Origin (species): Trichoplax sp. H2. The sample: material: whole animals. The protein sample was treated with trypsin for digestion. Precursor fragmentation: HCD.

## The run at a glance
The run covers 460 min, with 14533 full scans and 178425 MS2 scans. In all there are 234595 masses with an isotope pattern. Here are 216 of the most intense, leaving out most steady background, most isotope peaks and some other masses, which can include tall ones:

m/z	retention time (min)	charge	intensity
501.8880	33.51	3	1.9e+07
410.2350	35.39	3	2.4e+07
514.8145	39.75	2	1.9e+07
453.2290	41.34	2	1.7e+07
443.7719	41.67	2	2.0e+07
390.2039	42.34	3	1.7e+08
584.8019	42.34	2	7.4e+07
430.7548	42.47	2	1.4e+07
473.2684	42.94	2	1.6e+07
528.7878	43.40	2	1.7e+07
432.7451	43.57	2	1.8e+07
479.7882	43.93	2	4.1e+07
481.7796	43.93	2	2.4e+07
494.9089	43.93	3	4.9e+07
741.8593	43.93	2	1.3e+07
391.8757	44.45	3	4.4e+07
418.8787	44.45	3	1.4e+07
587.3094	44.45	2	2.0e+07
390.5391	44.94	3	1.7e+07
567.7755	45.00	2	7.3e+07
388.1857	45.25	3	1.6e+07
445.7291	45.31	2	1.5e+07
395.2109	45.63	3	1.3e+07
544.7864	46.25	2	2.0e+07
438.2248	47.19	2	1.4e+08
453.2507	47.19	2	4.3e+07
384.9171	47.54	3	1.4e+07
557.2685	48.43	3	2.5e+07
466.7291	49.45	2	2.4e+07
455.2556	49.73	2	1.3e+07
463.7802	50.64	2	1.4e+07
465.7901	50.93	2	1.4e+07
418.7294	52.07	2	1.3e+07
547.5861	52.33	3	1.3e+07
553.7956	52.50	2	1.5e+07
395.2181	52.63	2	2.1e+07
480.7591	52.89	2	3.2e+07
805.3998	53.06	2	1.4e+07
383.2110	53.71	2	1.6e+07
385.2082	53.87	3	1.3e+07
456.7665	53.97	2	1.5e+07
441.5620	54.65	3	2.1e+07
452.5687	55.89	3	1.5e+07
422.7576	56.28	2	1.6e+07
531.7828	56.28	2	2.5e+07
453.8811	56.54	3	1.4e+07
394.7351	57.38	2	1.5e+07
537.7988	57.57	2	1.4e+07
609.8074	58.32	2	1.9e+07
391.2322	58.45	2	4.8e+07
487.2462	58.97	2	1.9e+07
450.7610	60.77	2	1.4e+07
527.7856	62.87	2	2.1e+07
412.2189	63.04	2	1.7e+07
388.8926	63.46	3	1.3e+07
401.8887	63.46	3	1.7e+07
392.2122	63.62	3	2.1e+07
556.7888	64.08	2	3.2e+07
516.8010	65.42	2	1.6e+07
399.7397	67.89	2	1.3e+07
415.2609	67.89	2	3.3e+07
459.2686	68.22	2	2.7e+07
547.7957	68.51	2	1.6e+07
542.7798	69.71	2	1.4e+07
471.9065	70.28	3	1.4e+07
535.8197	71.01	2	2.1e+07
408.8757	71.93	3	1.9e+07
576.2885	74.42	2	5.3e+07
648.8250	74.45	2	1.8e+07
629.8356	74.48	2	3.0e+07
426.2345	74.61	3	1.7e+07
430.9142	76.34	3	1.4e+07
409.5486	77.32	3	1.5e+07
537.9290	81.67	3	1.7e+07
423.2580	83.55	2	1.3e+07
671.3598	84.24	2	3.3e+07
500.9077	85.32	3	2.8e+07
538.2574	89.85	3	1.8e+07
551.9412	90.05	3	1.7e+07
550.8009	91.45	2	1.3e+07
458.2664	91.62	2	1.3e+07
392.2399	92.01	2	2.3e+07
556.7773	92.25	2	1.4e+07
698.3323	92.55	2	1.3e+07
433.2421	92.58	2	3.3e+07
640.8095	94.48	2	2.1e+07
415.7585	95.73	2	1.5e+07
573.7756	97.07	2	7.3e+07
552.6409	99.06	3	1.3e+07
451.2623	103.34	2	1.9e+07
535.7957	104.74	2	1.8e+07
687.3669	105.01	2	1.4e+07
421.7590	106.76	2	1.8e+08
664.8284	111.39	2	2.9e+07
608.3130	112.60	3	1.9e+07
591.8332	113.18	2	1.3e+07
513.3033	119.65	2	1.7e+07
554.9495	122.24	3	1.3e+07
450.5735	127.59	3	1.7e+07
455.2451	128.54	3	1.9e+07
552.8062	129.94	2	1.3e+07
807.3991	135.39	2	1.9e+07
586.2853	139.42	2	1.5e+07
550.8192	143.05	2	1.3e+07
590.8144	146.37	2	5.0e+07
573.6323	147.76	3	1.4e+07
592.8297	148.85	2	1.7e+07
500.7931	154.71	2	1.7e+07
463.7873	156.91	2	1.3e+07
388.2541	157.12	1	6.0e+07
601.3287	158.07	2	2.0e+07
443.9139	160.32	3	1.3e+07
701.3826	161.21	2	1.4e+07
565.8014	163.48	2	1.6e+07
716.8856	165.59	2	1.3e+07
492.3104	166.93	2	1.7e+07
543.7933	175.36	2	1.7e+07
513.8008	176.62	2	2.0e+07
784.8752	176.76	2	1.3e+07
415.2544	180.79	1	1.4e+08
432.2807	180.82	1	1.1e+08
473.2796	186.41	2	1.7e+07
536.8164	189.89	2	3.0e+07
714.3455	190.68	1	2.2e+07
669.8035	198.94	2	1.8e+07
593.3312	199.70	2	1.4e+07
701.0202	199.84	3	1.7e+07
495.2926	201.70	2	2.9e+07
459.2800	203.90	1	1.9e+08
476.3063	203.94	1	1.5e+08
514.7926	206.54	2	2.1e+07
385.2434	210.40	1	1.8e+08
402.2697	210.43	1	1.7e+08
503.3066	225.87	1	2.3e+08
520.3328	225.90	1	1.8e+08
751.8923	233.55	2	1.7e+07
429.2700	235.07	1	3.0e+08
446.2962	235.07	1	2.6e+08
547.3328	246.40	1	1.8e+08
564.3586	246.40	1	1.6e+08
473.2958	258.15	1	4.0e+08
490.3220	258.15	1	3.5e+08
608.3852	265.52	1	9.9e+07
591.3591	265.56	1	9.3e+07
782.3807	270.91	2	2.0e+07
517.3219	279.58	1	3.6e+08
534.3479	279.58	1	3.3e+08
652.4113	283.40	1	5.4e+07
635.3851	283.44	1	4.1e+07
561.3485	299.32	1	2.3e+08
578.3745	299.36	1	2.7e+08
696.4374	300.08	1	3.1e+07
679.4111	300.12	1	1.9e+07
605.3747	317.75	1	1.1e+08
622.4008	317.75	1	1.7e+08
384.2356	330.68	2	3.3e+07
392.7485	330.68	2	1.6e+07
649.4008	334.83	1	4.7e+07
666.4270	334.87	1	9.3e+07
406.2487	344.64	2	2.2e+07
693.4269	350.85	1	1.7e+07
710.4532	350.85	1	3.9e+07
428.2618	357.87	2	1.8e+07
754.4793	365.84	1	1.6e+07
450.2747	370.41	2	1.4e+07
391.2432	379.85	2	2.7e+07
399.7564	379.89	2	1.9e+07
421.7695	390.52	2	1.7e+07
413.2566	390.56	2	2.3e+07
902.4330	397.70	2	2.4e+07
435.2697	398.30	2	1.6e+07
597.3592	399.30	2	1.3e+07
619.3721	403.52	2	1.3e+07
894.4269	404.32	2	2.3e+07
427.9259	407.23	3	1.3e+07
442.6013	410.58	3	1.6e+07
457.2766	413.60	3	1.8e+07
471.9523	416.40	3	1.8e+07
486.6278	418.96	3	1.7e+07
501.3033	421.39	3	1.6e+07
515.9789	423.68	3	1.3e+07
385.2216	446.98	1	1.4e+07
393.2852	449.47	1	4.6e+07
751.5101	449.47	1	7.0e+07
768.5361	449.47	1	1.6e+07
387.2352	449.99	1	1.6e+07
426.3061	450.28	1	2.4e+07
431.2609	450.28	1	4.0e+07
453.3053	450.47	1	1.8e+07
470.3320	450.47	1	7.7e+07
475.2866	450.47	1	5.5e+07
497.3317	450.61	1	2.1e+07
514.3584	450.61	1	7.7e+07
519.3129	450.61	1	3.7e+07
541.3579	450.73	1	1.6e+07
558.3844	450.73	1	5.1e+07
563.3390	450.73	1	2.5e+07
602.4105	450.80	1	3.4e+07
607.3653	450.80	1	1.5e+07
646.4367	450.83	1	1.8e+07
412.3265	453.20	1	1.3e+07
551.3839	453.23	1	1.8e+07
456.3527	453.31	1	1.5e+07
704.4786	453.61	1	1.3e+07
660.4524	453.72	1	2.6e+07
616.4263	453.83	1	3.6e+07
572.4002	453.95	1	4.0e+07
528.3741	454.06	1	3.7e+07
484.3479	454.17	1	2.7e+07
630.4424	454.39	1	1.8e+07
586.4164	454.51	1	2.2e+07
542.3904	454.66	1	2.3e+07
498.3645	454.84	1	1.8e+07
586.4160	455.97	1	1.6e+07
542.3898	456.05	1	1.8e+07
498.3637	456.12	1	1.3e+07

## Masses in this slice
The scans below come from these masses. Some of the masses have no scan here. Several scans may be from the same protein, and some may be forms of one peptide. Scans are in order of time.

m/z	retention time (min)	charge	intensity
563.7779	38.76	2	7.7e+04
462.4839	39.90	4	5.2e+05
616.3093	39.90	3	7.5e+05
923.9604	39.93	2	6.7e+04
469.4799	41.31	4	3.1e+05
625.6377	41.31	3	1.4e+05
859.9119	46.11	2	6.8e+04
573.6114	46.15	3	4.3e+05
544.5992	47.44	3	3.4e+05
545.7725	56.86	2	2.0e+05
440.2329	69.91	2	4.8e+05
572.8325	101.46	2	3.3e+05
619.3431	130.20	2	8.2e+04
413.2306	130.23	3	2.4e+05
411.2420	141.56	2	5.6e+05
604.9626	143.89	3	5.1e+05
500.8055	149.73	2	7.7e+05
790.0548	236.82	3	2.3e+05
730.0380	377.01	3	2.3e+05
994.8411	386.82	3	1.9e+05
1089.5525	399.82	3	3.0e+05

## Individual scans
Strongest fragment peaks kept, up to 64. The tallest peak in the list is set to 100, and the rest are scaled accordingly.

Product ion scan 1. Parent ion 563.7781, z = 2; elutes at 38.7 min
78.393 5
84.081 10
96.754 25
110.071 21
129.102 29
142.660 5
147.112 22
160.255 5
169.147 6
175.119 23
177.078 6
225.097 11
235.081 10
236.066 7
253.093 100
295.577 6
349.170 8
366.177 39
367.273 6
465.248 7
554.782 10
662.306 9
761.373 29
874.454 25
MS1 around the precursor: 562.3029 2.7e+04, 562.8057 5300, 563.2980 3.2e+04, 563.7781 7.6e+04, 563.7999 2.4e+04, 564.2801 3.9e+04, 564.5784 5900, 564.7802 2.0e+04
Candidates, best first:
1. DHLVNAQSDK: 99%
Protein: Vinculin (TRIADDRAFT_52110, B3RLT1, Trichoplax adhaerens)
Interpreted peaks:
  84.081 imm(K-NH3)
  110.071 imm(H)
  129.102 y1-H2O
  147.112 y1
  225.097 a2
  235.081 b2-H2O
  253.093 b2
  349.170 y3
  366.177 b3
  465.248 b4
  554.782 precursor-H2O++
  662.306 y6
  761.373 y7
  874.454 y8

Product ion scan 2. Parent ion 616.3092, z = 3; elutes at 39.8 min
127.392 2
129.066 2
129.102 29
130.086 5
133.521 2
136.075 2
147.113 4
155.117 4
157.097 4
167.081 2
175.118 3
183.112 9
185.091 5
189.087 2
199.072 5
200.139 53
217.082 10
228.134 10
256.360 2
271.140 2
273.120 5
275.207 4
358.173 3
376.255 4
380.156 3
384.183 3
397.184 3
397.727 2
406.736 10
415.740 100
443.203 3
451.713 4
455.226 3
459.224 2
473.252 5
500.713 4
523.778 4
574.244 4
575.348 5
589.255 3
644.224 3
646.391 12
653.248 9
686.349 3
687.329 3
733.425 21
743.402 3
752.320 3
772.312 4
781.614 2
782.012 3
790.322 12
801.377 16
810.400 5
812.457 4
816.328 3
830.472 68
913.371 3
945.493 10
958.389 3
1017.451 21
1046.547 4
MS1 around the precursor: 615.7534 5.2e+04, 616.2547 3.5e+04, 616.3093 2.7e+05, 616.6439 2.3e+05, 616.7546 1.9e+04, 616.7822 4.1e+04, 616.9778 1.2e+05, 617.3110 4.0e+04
Candidates, best first:
1. NLKDNTDTDPSAQATKK: 99%
Protein: Vinculin (TRIADDRAFT_52110, B3RLT1, Trichoplax adhaerens)
Interpreted peaks:
  129.102 y1-H2O
  130.086 y1-NH3
  147.113 y1
  157.097 PS-CO internal
  167.081 PS-H2O internal
  185.091 PS internal
  189.087 TD-CO internal
  199.072 TD-H2O internal
  200.139 a2
  217.082 TD internal
  228.134 b2
  271.140 AQA internal
  275.207 y2
  358.173 KDN internal
  376.255 y3
  406.736 y8-H2O++
  415.740 y8++
  443.203 b8-NH3++
  451.713 b8++
  455.226 PSAQA internal
  473.252 y9++
  500.713 b9-NH3++
  523.778 y10++
  575.348 y5
  646.391 y6
  686.349 b6
  733.425 y7
  801.377 b7
  810.400 y15++
  812.457 y8-H2O
  830.472 y8
  945.493 y9
  1017.451 b9
  1046.547 y10

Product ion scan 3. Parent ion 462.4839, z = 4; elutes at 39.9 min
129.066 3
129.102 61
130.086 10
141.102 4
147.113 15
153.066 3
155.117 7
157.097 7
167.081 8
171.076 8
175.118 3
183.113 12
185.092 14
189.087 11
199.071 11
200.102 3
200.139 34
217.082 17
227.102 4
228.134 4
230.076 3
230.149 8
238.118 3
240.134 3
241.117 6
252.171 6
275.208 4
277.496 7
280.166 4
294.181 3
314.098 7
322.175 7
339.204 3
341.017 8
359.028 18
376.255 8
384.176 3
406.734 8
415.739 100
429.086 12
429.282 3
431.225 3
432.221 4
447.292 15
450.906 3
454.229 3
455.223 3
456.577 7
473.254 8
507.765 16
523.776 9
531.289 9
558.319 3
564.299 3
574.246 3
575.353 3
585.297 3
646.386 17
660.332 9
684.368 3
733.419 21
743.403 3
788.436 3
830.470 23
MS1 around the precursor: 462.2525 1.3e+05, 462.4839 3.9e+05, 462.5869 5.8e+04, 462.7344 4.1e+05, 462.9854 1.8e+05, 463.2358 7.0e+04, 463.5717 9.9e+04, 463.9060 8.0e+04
Same neutral mass as scan 2, at another charge and at about the same time. Recurring here: scan 2's y3, y5, y6, y7, y8, y8++, y9++ and y10++.
Candidates, best first:
1. NLKDNTDTDPSAQATKK: 99%
Protein: Vinculin (TRIADDRAFT_52110, B3RLT1, Trichoplax adhaerens)
Interpreted peaks:
  129.102 y1-H2O
  130.086 y1-NH3
  147.113 y1
  157.097 PS-CO internal
  167.081 PS-H2O internal
  185.092 PS internal
  189.087 TD-CO internal
  199.071 TD-H2O internal
  200.102 AQ internal
  200.139 a2
  217.082 TD internal
  228.134 b2
  230.076 DN internal
  230.149 TK internal
  275.208 y2
  277.496 y8+++
  339.204 b3-NH3
  376.255 y3
  406.734 y8-H2O++
  415.739 y8++
  429.282 y4-H2O
  447.292 y4
  454.229 b4-NH3
  455.223 PSAQA internal
  473.254 y9++
  523.776 y10++
  558.319 y5-NH3
  575.353 y5
  585.297 b5
  646.386 y6
  733.419 y7
  830.470 y8

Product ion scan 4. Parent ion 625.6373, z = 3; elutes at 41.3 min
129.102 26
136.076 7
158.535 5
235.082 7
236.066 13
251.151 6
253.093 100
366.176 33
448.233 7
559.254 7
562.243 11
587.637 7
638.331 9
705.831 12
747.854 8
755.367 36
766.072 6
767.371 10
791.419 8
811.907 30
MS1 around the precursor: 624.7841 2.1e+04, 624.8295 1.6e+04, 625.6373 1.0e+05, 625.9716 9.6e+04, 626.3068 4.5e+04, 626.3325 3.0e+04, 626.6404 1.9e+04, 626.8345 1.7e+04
Candidates, best first:
1. DHLVNAQSDKEGYRDK: 90%
Protein: Vinculin (TRIADDRAFT_52110, B3RLT1, Trichoplax adhaerens)
Interpreted peaks:
  129.102 y1-H2O
  136.076 imm(Y)
  235.082 b2-H2O
  251.151 HL internal
  253.093 b2
  366.176 b3
  448.233 y7++
  638.331 y5
  705.831 y12++
  755.367 y13++
  767.371 y6
  811.907 y14++

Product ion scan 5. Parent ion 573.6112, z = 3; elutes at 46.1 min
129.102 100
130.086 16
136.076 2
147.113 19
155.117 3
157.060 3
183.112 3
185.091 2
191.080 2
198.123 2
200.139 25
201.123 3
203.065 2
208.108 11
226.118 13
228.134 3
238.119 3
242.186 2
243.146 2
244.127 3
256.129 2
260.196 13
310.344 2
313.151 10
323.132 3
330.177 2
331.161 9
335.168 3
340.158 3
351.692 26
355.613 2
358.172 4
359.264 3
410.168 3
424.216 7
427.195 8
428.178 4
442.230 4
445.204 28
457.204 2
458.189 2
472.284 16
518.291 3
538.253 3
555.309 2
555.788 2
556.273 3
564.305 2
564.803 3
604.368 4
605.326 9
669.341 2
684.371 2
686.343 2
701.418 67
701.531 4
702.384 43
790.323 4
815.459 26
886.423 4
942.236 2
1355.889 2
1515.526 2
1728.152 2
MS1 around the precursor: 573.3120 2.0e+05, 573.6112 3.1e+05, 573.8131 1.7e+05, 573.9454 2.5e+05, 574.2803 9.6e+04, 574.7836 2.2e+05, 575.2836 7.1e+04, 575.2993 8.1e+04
Compared with scan 2, this peptide measures about 128.09 Da lighter. The peaks in common include scan 2's b2, b6 and y1. Shifted by that mass, divided by the ion's charge: that scan's y6 to 518.291 (y5 here), y7 to 605.326 (y6 here), y8 to 702.384 (y7 here), y8++ to 351.692 (y7++ here).
Candidates, best first:
1. NLKDNTDTDPSAQATK: 90%
Protein: Vinculin (TRIADDRAFT_52110, B3RLT1, Trichoplax adhaerens)
Interpreted peaks:
  129.102 y1-H2O
  130.086 y1-NH3
  147.113 y1
  200.139 a2
  228.134 b2
  238.119 PSA-H2O internal
  256.129 PSA internal
  335.168 b6-NH3++
  351.692 y7++
  358.172 KDN internal
  518.291 y5
  556.273 PSAQAT internal
  605.326 y6
  684.371 y7-H2O
  686.343 b6
  702.384 y7
Apparently also in the isolation window: DSKNLNDIVK, 2+, precursor 573.31. Ions: b2 203.065, b3 331.161, y3 359.264, b4 445.204, y6 701.418, y7 815.459

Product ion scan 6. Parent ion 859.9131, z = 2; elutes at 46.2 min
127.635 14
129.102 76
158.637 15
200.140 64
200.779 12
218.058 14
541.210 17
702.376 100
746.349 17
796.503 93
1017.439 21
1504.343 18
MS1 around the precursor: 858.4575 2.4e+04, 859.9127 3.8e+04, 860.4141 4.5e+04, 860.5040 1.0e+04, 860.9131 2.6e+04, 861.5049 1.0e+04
Relative to scan 2, the neutral mass is about 128.09 Da lighter. The peaks in common include that scan's b9. Moved by the same mass, divided by the ion's charge: that scan's y8 to 702.376 (y7 here), y15++ to 746.349 (y14++ here).
Candidates, best first:
1. NLKDNTDTDPSAQATK: 60%
Protein: Vinculin (TRIADDRAFT_52110, B3RLT1, Trichoplax adhaerens), if the peptide is right
Interpreted peaks:
  129.102 y1-H2O
  200.140 a2
  702.376 y7
  746.349 y14++
  1017.439 b9

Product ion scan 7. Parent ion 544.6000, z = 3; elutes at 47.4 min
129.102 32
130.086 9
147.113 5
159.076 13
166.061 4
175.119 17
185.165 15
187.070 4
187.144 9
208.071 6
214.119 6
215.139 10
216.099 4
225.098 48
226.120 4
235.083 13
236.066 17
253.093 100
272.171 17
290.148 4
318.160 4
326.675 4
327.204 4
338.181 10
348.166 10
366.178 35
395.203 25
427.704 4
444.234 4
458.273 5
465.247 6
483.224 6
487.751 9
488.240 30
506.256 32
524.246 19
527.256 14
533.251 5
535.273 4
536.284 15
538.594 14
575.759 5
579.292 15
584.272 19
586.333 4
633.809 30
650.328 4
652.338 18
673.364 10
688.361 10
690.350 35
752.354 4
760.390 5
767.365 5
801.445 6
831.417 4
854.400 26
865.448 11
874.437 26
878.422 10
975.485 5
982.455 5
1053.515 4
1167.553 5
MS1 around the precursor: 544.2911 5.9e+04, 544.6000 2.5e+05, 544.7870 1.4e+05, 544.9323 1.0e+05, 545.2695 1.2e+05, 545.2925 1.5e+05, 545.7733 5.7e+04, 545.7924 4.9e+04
Against scan 4, this peptide measures about 243.11 Da lighter. Shared peaks include that scan's b2 and b3. Shifted by that mass, divided by the ion's charge: that scan's y7++ to 326.675 (y5++ here), y12++ to 584.272 (y10++ here), y13++ to 633.809 (y11++ here), y14++ to 690.350 (y12++ here).
Candidates, best first:
1. DHLVNAQSDKEGYR: 99%
Protein: Vinculin (TRIADDRAFT_52110, B3RLT1, Trichoplax adhaerens)
Interpreted peaks:
  159.076 EG-CO internal
  175.119 y1
  187.070 EG internal
  214.119 VN internal
  216.099 QS internal
  225.098 a2
  235.083 b2-H2O
  253.093 b2
  290.148 b5++
  318.160 y5-NH3++
  326.675 y5++
  327.204 LVN internal
  338.181 y2
  348.166 b3-H2O
  366.178 b3
  395.203 y3
  427.704 y7++
  465.247 b4
  483.224 y8-NH3++
  506.256 y13+++
  524.246 y4
  527.256 y9++
  538.594 precursor-H2O+++
  575.759 y10-NH3++
  579.292 b5
  584.272 y10++
  633.809 y11++
  650.328 b6
  652.338 y5
  690.350 y12++
  767.365 y6
  854.400 y7
  982.455 y8
  1167.553 y10

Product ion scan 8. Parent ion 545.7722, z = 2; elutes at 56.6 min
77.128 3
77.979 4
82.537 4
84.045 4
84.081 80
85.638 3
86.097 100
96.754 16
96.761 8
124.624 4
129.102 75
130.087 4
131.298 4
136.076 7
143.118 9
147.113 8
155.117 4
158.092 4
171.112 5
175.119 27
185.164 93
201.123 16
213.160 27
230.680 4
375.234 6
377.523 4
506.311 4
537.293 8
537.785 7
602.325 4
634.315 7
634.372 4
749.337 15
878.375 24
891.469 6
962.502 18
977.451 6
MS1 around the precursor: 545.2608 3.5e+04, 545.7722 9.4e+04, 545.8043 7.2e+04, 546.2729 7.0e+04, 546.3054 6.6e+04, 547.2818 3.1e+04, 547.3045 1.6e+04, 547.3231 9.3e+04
Candidates, best first:
1. IVEDGSDVTR: 99%
Protein: Vinculin (TRIADDRAFT_52110, B3RLT1, Trichoplax adhaerens)
Interpreted peaks:
  84.045 imm(E-H2O)
  86.097 imm(L/I)
  158.092 y1-NH3
  175.119 y1
  185.164 a2
  201.123 VT internal
  213.160 b2
  375.234 y3
  634.315 y6
  749.337 y7
  878.375 y8
  977.451 y9

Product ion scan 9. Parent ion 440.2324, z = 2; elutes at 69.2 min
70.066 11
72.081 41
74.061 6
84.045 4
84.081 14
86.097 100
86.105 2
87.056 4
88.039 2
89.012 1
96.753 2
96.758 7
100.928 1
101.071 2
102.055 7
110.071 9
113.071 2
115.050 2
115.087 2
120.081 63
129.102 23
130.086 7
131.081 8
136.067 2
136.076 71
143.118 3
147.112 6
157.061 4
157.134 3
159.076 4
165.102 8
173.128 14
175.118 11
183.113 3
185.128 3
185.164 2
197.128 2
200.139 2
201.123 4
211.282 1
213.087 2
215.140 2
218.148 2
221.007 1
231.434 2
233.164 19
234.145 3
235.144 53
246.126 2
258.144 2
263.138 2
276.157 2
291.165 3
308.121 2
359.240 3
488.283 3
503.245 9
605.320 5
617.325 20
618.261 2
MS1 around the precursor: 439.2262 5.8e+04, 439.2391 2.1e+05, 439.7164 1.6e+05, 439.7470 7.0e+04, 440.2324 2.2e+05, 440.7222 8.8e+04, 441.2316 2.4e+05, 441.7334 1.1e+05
Candidates, best first: unknown

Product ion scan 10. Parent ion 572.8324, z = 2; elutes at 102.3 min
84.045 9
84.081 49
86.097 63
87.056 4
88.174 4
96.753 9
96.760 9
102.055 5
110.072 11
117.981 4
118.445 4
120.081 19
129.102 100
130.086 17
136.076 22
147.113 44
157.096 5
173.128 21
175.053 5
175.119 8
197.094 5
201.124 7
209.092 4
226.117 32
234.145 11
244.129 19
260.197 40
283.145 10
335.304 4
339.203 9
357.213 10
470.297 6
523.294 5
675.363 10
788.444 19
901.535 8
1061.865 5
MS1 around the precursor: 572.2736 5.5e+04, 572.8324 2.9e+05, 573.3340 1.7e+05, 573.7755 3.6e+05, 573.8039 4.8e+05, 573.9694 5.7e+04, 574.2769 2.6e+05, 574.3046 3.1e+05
Candidates, best first:
1. DKLIENVVSK: 99%
Protein: Vinculin (TRIADDRAFT_52110, B3RLT1, Trichoplax adhaerens)
Interpreted peaks:
  84.045 imm(E-H2O)
  84.081 imm(K-NH3)
  86.097 imm(L/I)
  87.056 imm(N)
  102.055 imm(E)
  129.102 y1-H2O
  130.086 y1-NH3
  147.113 y1
  226.117 b2-H2O
  234.145 y2
  244.129 b2
  339.203 b3-H2O
  357.213 b3
  470.297 b4
  675.363 y6
  788.444 y7
  901.535 y8

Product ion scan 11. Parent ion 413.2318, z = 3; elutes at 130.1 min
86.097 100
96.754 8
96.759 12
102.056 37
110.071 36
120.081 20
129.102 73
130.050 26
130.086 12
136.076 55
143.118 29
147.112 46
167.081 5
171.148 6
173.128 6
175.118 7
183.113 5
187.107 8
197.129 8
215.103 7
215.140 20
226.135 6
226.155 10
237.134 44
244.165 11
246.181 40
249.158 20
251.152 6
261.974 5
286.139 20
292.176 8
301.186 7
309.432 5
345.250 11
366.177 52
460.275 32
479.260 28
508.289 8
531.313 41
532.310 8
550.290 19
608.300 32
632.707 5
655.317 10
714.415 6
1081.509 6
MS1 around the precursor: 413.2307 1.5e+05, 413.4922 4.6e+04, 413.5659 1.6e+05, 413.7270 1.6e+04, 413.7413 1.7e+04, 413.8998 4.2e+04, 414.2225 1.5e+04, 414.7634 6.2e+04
Candidates, best first:
1. VHELEVADVVK: 99%
Protein: Vinculin (TRIADDRAFT_52110, B3RLT1, Trichoplax adhaerens)
Interpreted peaks:
  86.097 imm(L/I)
  102.056 imm(E)
  110.071 imm(H)
  129.102 y1-H2O
  130.086 y1-NH3
  147.112 y1
  173.128 y3++
  187.107 DV-CO internal
  215.103 DV internal
  237.134 b2
  246.181 y2
  286.139 VAD internal
  345.250 y3
  366.177 b3
  460.275 y4
  479.260 b4
  531.313 y5
  608.300 b5

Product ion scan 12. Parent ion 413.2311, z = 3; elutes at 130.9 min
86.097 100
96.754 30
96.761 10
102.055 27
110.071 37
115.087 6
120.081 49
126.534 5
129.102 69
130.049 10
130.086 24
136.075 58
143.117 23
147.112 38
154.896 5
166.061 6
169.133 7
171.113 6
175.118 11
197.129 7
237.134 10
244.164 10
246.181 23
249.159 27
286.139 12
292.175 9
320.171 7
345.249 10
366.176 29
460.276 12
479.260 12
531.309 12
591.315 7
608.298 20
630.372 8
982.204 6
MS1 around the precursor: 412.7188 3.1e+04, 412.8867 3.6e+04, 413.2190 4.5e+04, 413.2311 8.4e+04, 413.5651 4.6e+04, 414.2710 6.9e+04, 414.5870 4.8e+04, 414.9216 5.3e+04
Same precursor as scan 11. Shared peaks include scan 11's b3, b4, b5, y1, y2, y3, y4 and y5.
Candidates, best first:
1. VHELEVADVVK: 99%
Protein: Vinculin (TRIADDRAFT_52110, B3RLT1, Trichoplax adhaerens)
Interpreted peaks:
  86.097 imm(L/I)
  102.055 imm(E)
  110.071 imm(H)
  129.102 y1-H2O
  130.086 y1-NH3
  143.117 VA-CO internal
  147.112 y1
  171.113 VA internal
  237.134 b2
  246.181 y2
  286.139 VAD internal
  345.249 y3
  366.176 b3
  460.276 y4
  479.260 b4
  531.309 y5
  608.298 b5

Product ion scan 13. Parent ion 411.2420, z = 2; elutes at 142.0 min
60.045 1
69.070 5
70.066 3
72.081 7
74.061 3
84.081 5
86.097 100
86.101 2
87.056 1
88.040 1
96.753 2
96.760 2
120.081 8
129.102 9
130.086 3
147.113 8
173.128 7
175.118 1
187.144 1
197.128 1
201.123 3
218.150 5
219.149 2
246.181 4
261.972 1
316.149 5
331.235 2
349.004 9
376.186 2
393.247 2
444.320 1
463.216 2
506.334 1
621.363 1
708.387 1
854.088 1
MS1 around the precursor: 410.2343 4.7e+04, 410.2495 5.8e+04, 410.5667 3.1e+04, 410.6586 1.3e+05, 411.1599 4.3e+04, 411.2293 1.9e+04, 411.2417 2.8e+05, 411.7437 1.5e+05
Candidates, best first:
1. ISDLFVK: 99%
Protein: Vinculin (TRIADDRAFT_52110, B3RLT1, Trichoplax adhaerens)
Interpreted peaks:
  60.045 imm(S)
  72.081 imm(V)
  84.081 imm(K-NH3)
  86.097 imm(L/I)
  88.040 imm(D)
  120.081 imm(F)
  129.102 y1-H2O
  130.086 y1-NH3
  147.113 y1
  173.128 a2
  201.123 b2
  246.181 y2
  316.149 b3
  376.186 DLF internal
  393.247 y3
  463.216 SDLF internal
  506.334 y4
  621.363 y5
  708.387 y6

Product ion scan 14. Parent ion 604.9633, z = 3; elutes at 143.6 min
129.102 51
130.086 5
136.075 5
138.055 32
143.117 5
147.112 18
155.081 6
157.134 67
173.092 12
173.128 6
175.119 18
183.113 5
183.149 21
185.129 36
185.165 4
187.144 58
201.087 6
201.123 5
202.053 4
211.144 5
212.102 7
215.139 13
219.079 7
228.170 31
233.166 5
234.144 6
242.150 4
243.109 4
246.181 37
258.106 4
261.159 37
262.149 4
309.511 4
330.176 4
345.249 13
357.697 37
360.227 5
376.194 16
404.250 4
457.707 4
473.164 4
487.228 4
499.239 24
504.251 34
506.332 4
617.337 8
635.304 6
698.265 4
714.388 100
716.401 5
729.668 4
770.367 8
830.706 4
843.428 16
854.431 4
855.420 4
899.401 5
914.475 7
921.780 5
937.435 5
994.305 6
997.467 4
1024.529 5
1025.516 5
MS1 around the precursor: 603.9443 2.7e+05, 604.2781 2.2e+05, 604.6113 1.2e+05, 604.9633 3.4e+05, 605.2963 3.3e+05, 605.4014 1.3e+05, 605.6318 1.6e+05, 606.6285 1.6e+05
Candidates, best first:
1. AIIDDNQEAEPLQNSR: 99%
Protein: Vinculin (TRIADDRAFT_52110, B3RLT1, Trichoplax adhaerens)
Interpreted peaks:
  157.134 a2
  173.092 EA-CO internal
  175.119 y1
  183.149 PL-CO internal
  185.129 b2
  201.087 EA internal
  211.144 PL internal
  242.150 LQ internal
  243.109 NQ internal
  258.106 QE internal
  262.149 y2
  357.697 y6++
  376.194 y3
  473.164 DDNQ internal
  487.228 y4-NH3
  504.251 y4
  617.337 y5
  714.388 y6
  770.367 b7
  843.428 y7
  899.401 b8
  914.475 y8

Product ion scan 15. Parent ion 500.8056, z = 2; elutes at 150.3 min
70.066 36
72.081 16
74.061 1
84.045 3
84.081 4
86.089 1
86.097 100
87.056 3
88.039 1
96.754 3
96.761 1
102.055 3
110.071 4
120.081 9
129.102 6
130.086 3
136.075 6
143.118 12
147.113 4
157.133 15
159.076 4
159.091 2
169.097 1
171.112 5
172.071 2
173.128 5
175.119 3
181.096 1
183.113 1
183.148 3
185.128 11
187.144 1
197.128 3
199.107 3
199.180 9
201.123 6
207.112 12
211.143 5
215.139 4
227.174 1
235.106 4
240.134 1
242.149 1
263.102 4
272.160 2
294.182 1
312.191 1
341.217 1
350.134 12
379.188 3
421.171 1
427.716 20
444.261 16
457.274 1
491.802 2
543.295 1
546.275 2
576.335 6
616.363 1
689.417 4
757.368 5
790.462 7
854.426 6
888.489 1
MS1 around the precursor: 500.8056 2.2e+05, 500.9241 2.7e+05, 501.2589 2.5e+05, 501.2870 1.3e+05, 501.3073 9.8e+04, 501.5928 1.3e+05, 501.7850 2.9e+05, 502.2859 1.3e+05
Candidates, best first:
1. LPTISTQLK: 98%
Protein: Vinculin (TRIADDRAFT_52110, B3RLT1, Trichoplax adhaerens)
Interpreted peaks:
  70.066 imm(P)
  74.061 imm(T)
  84.045 imm(Q-NH3)
  84.081 imm(K-NH3)
  86.097 imm(L/I)
  129.102 y1-H2O
  130.086 y1-NH3
  147.113 y1
  171.112 PT-CO internal
  173.128 IS-CO internal
  181.096 PT-H2O internal
  183.113 IS-H2O internal
  183.148 a2
  187.144 TI-CO internal
  197.128 TI-H2O internal
  199.107 PT internal
  201.123 IS internal
  211.143 b2
  215.139 TI internal
  242.149 QL internal
  294.182 b3-H2O
  312.191 b3
  444.261 y8++
  491.802 precursor-H2O++
  576.335 y5
  689.417 y6
  790.462 y7

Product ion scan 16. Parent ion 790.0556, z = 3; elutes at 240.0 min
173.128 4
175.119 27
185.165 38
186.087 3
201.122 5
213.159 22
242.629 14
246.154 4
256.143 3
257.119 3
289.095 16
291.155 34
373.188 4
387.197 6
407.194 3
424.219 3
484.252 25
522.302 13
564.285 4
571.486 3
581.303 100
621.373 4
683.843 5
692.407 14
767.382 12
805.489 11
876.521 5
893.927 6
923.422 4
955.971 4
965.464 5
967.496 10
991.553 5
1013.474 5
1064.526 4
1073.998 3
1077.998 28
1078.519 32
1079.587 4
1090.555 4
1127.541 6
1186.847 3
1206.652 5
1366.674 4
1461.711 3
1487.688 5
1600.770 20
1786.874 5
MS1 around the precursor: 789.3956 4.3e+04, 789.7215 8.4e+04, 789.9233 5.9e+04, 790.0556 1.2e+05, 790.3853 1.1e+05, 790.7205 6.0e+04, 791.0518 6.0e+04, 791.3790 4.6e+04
Candidates, best first: unassigned

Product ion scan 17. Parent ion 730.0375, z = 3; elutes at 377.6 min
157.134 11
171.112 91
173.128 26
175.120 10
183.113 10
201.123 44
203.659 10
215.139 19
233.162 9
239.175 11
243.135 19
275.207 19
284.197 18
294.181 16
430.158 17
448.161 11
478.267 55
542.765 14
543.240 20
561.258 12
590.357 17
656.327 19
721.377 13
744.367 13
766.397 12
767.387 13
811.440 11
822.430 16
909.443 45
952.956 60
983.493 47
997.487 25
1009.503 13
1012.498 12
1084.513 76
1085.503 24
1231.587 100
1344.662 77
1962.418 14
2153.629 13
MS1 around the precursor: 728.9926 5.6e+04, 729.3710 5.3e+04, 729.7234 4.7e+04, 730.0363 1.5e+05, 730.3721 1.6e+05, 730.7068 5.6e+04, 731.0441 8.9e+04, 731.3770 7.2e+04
Candidates, best first:
1. GILSGTSDLLFSYDESEVKK: 90%
Protein: Vinculin (TRIADDRAFT_52110, B3RLT1, Trichoplax adhaerens)
Interpreted peaks:
  171.112 b2
  173.128 LS-CO internal
  183.113 LS-H2O internal
  201.123 LS internal
  275.207 y2
  284.197 b3
  542.765 y9++
  590.357 y5
  909.443 y16++
  952.956 y17++
  997.487 y8
  1009.503 y18++
  1012.498 b19-H2O++
  1084.513 y9
  1231.587 y10
  1344.662 y11

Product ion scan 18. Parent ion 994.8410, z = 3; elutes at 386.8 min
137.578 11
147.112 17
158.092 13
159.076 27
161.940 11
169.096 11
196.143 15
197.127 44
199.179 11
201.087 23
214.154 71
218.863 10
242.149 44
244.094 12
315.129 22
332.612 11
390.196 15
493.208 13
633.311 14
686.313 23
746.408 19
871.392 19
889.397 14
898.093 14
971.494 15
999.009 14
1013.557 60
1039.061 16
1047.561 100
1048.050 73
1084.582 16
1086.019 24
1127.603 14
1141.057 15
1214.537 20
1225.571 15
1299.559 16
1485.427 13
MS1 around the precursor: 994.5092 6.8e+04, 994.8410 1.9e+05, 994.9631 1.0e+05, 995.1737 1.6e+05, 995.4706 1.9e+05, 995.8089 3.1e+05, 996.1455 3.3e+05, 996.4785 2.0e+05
Candidates, best first:
1. QIAENFADPGSIIEELQNPAVLKDNEK: 90%
Protein: Vinculin (TRIADDRAFT_52110, B3RLT1, Trichoplax adhaerens)
Interpreted peaks:
  147.112 y1
  169.096 PA internal
  201.087 AE internal
  214.154 a2
  242.149 b2
  244.094 EN internal
  315.129 AEN internal
  390.196 y3
  633.311 y5
  686.313 b6-NH3
  746.408 y6
  871.392 b8-H2O
  889.397 b8
  999.009 y18++
  1013.557 y9
  1047.561 y19++
  1127.603 y10
  1225.571 b12-H2O

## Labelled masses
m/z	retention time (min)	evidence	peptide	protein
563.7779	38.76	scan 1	DHLVNAQSDK	Vinculin (B3RLT1)
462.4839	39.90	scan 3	NLKDNTDTDPSAQATKK	Vinculin (B3RLT1)
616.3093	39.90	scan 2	NLKDNTDTDPSAQATKK	Vinculin (B3RLT1)
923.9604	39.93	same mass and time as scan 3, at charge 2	NLKDNTDTDPSAQATKK	Vinculin (B3RLT1)
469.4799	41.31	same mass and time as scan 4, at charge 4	DHLVNAQSDKEGYRDK	Vinculin (B3RLT1)
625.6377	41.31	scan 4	DHLVNAQSDKEGYRDK	Vinculin (B3RLT1)
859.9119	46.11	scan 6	NLKDNTDTDPSAQATK (uncertain)	Vinculin (B3RLT1), if the peptide is right
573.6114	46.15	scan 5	NLKDNTDTDPSAQATK	Vinculin (B3RLT1)
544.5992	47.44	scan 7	DHLVNAQSDKEGYR	Vinculin (B3RLT1)
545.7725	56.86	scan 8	IVEDGSDVTR	Vinculin (B3RLT1)
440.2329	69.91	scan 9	unknown	-
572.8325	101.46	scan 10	DKLIENVVSK	Vinculin (B3RLT1)
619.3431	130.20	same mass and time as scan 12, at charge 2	VHELEVADVVK	Vinculin (B3RLT1)
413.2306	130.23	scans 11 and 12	VHELEVADVVK	Vinculin (B3RLT1)
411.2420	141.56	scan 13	ISDLFVK	Vinculin (B3RLT1)
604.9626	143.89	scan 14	AIIDDNQEAEPLQNSR	Vinculin (B3RLT1)
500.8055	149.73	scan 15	LPTISTQLK	Vinculin (B3RLT1)
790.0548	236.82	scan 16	unknown	-
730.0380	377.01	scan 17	GILSGTSDLLFSYDESEVKK	Vinculin (B3RLT1)
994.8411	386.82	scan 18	QIAENFADPGSIIEELQNPAVLKDNEK	Vinculin (B3RLT1)
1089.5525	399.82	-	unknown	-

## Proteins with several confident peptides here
- Scans 1, 2, 3, 4, 5, 7, 8, 10, 11, 12, 13, 14, 15, 17 and 18: 13 peptides of Vinculin (TRIADDRAFT_52110, B3RLT1, Trichoplax adhaerens). These scans cover residues 113-132, 210-225, 273-296, 325-341, 361-387, 614-624, 741-750, 763-769 and 794-802 of its 871 residues. Scan 6 may belong here too.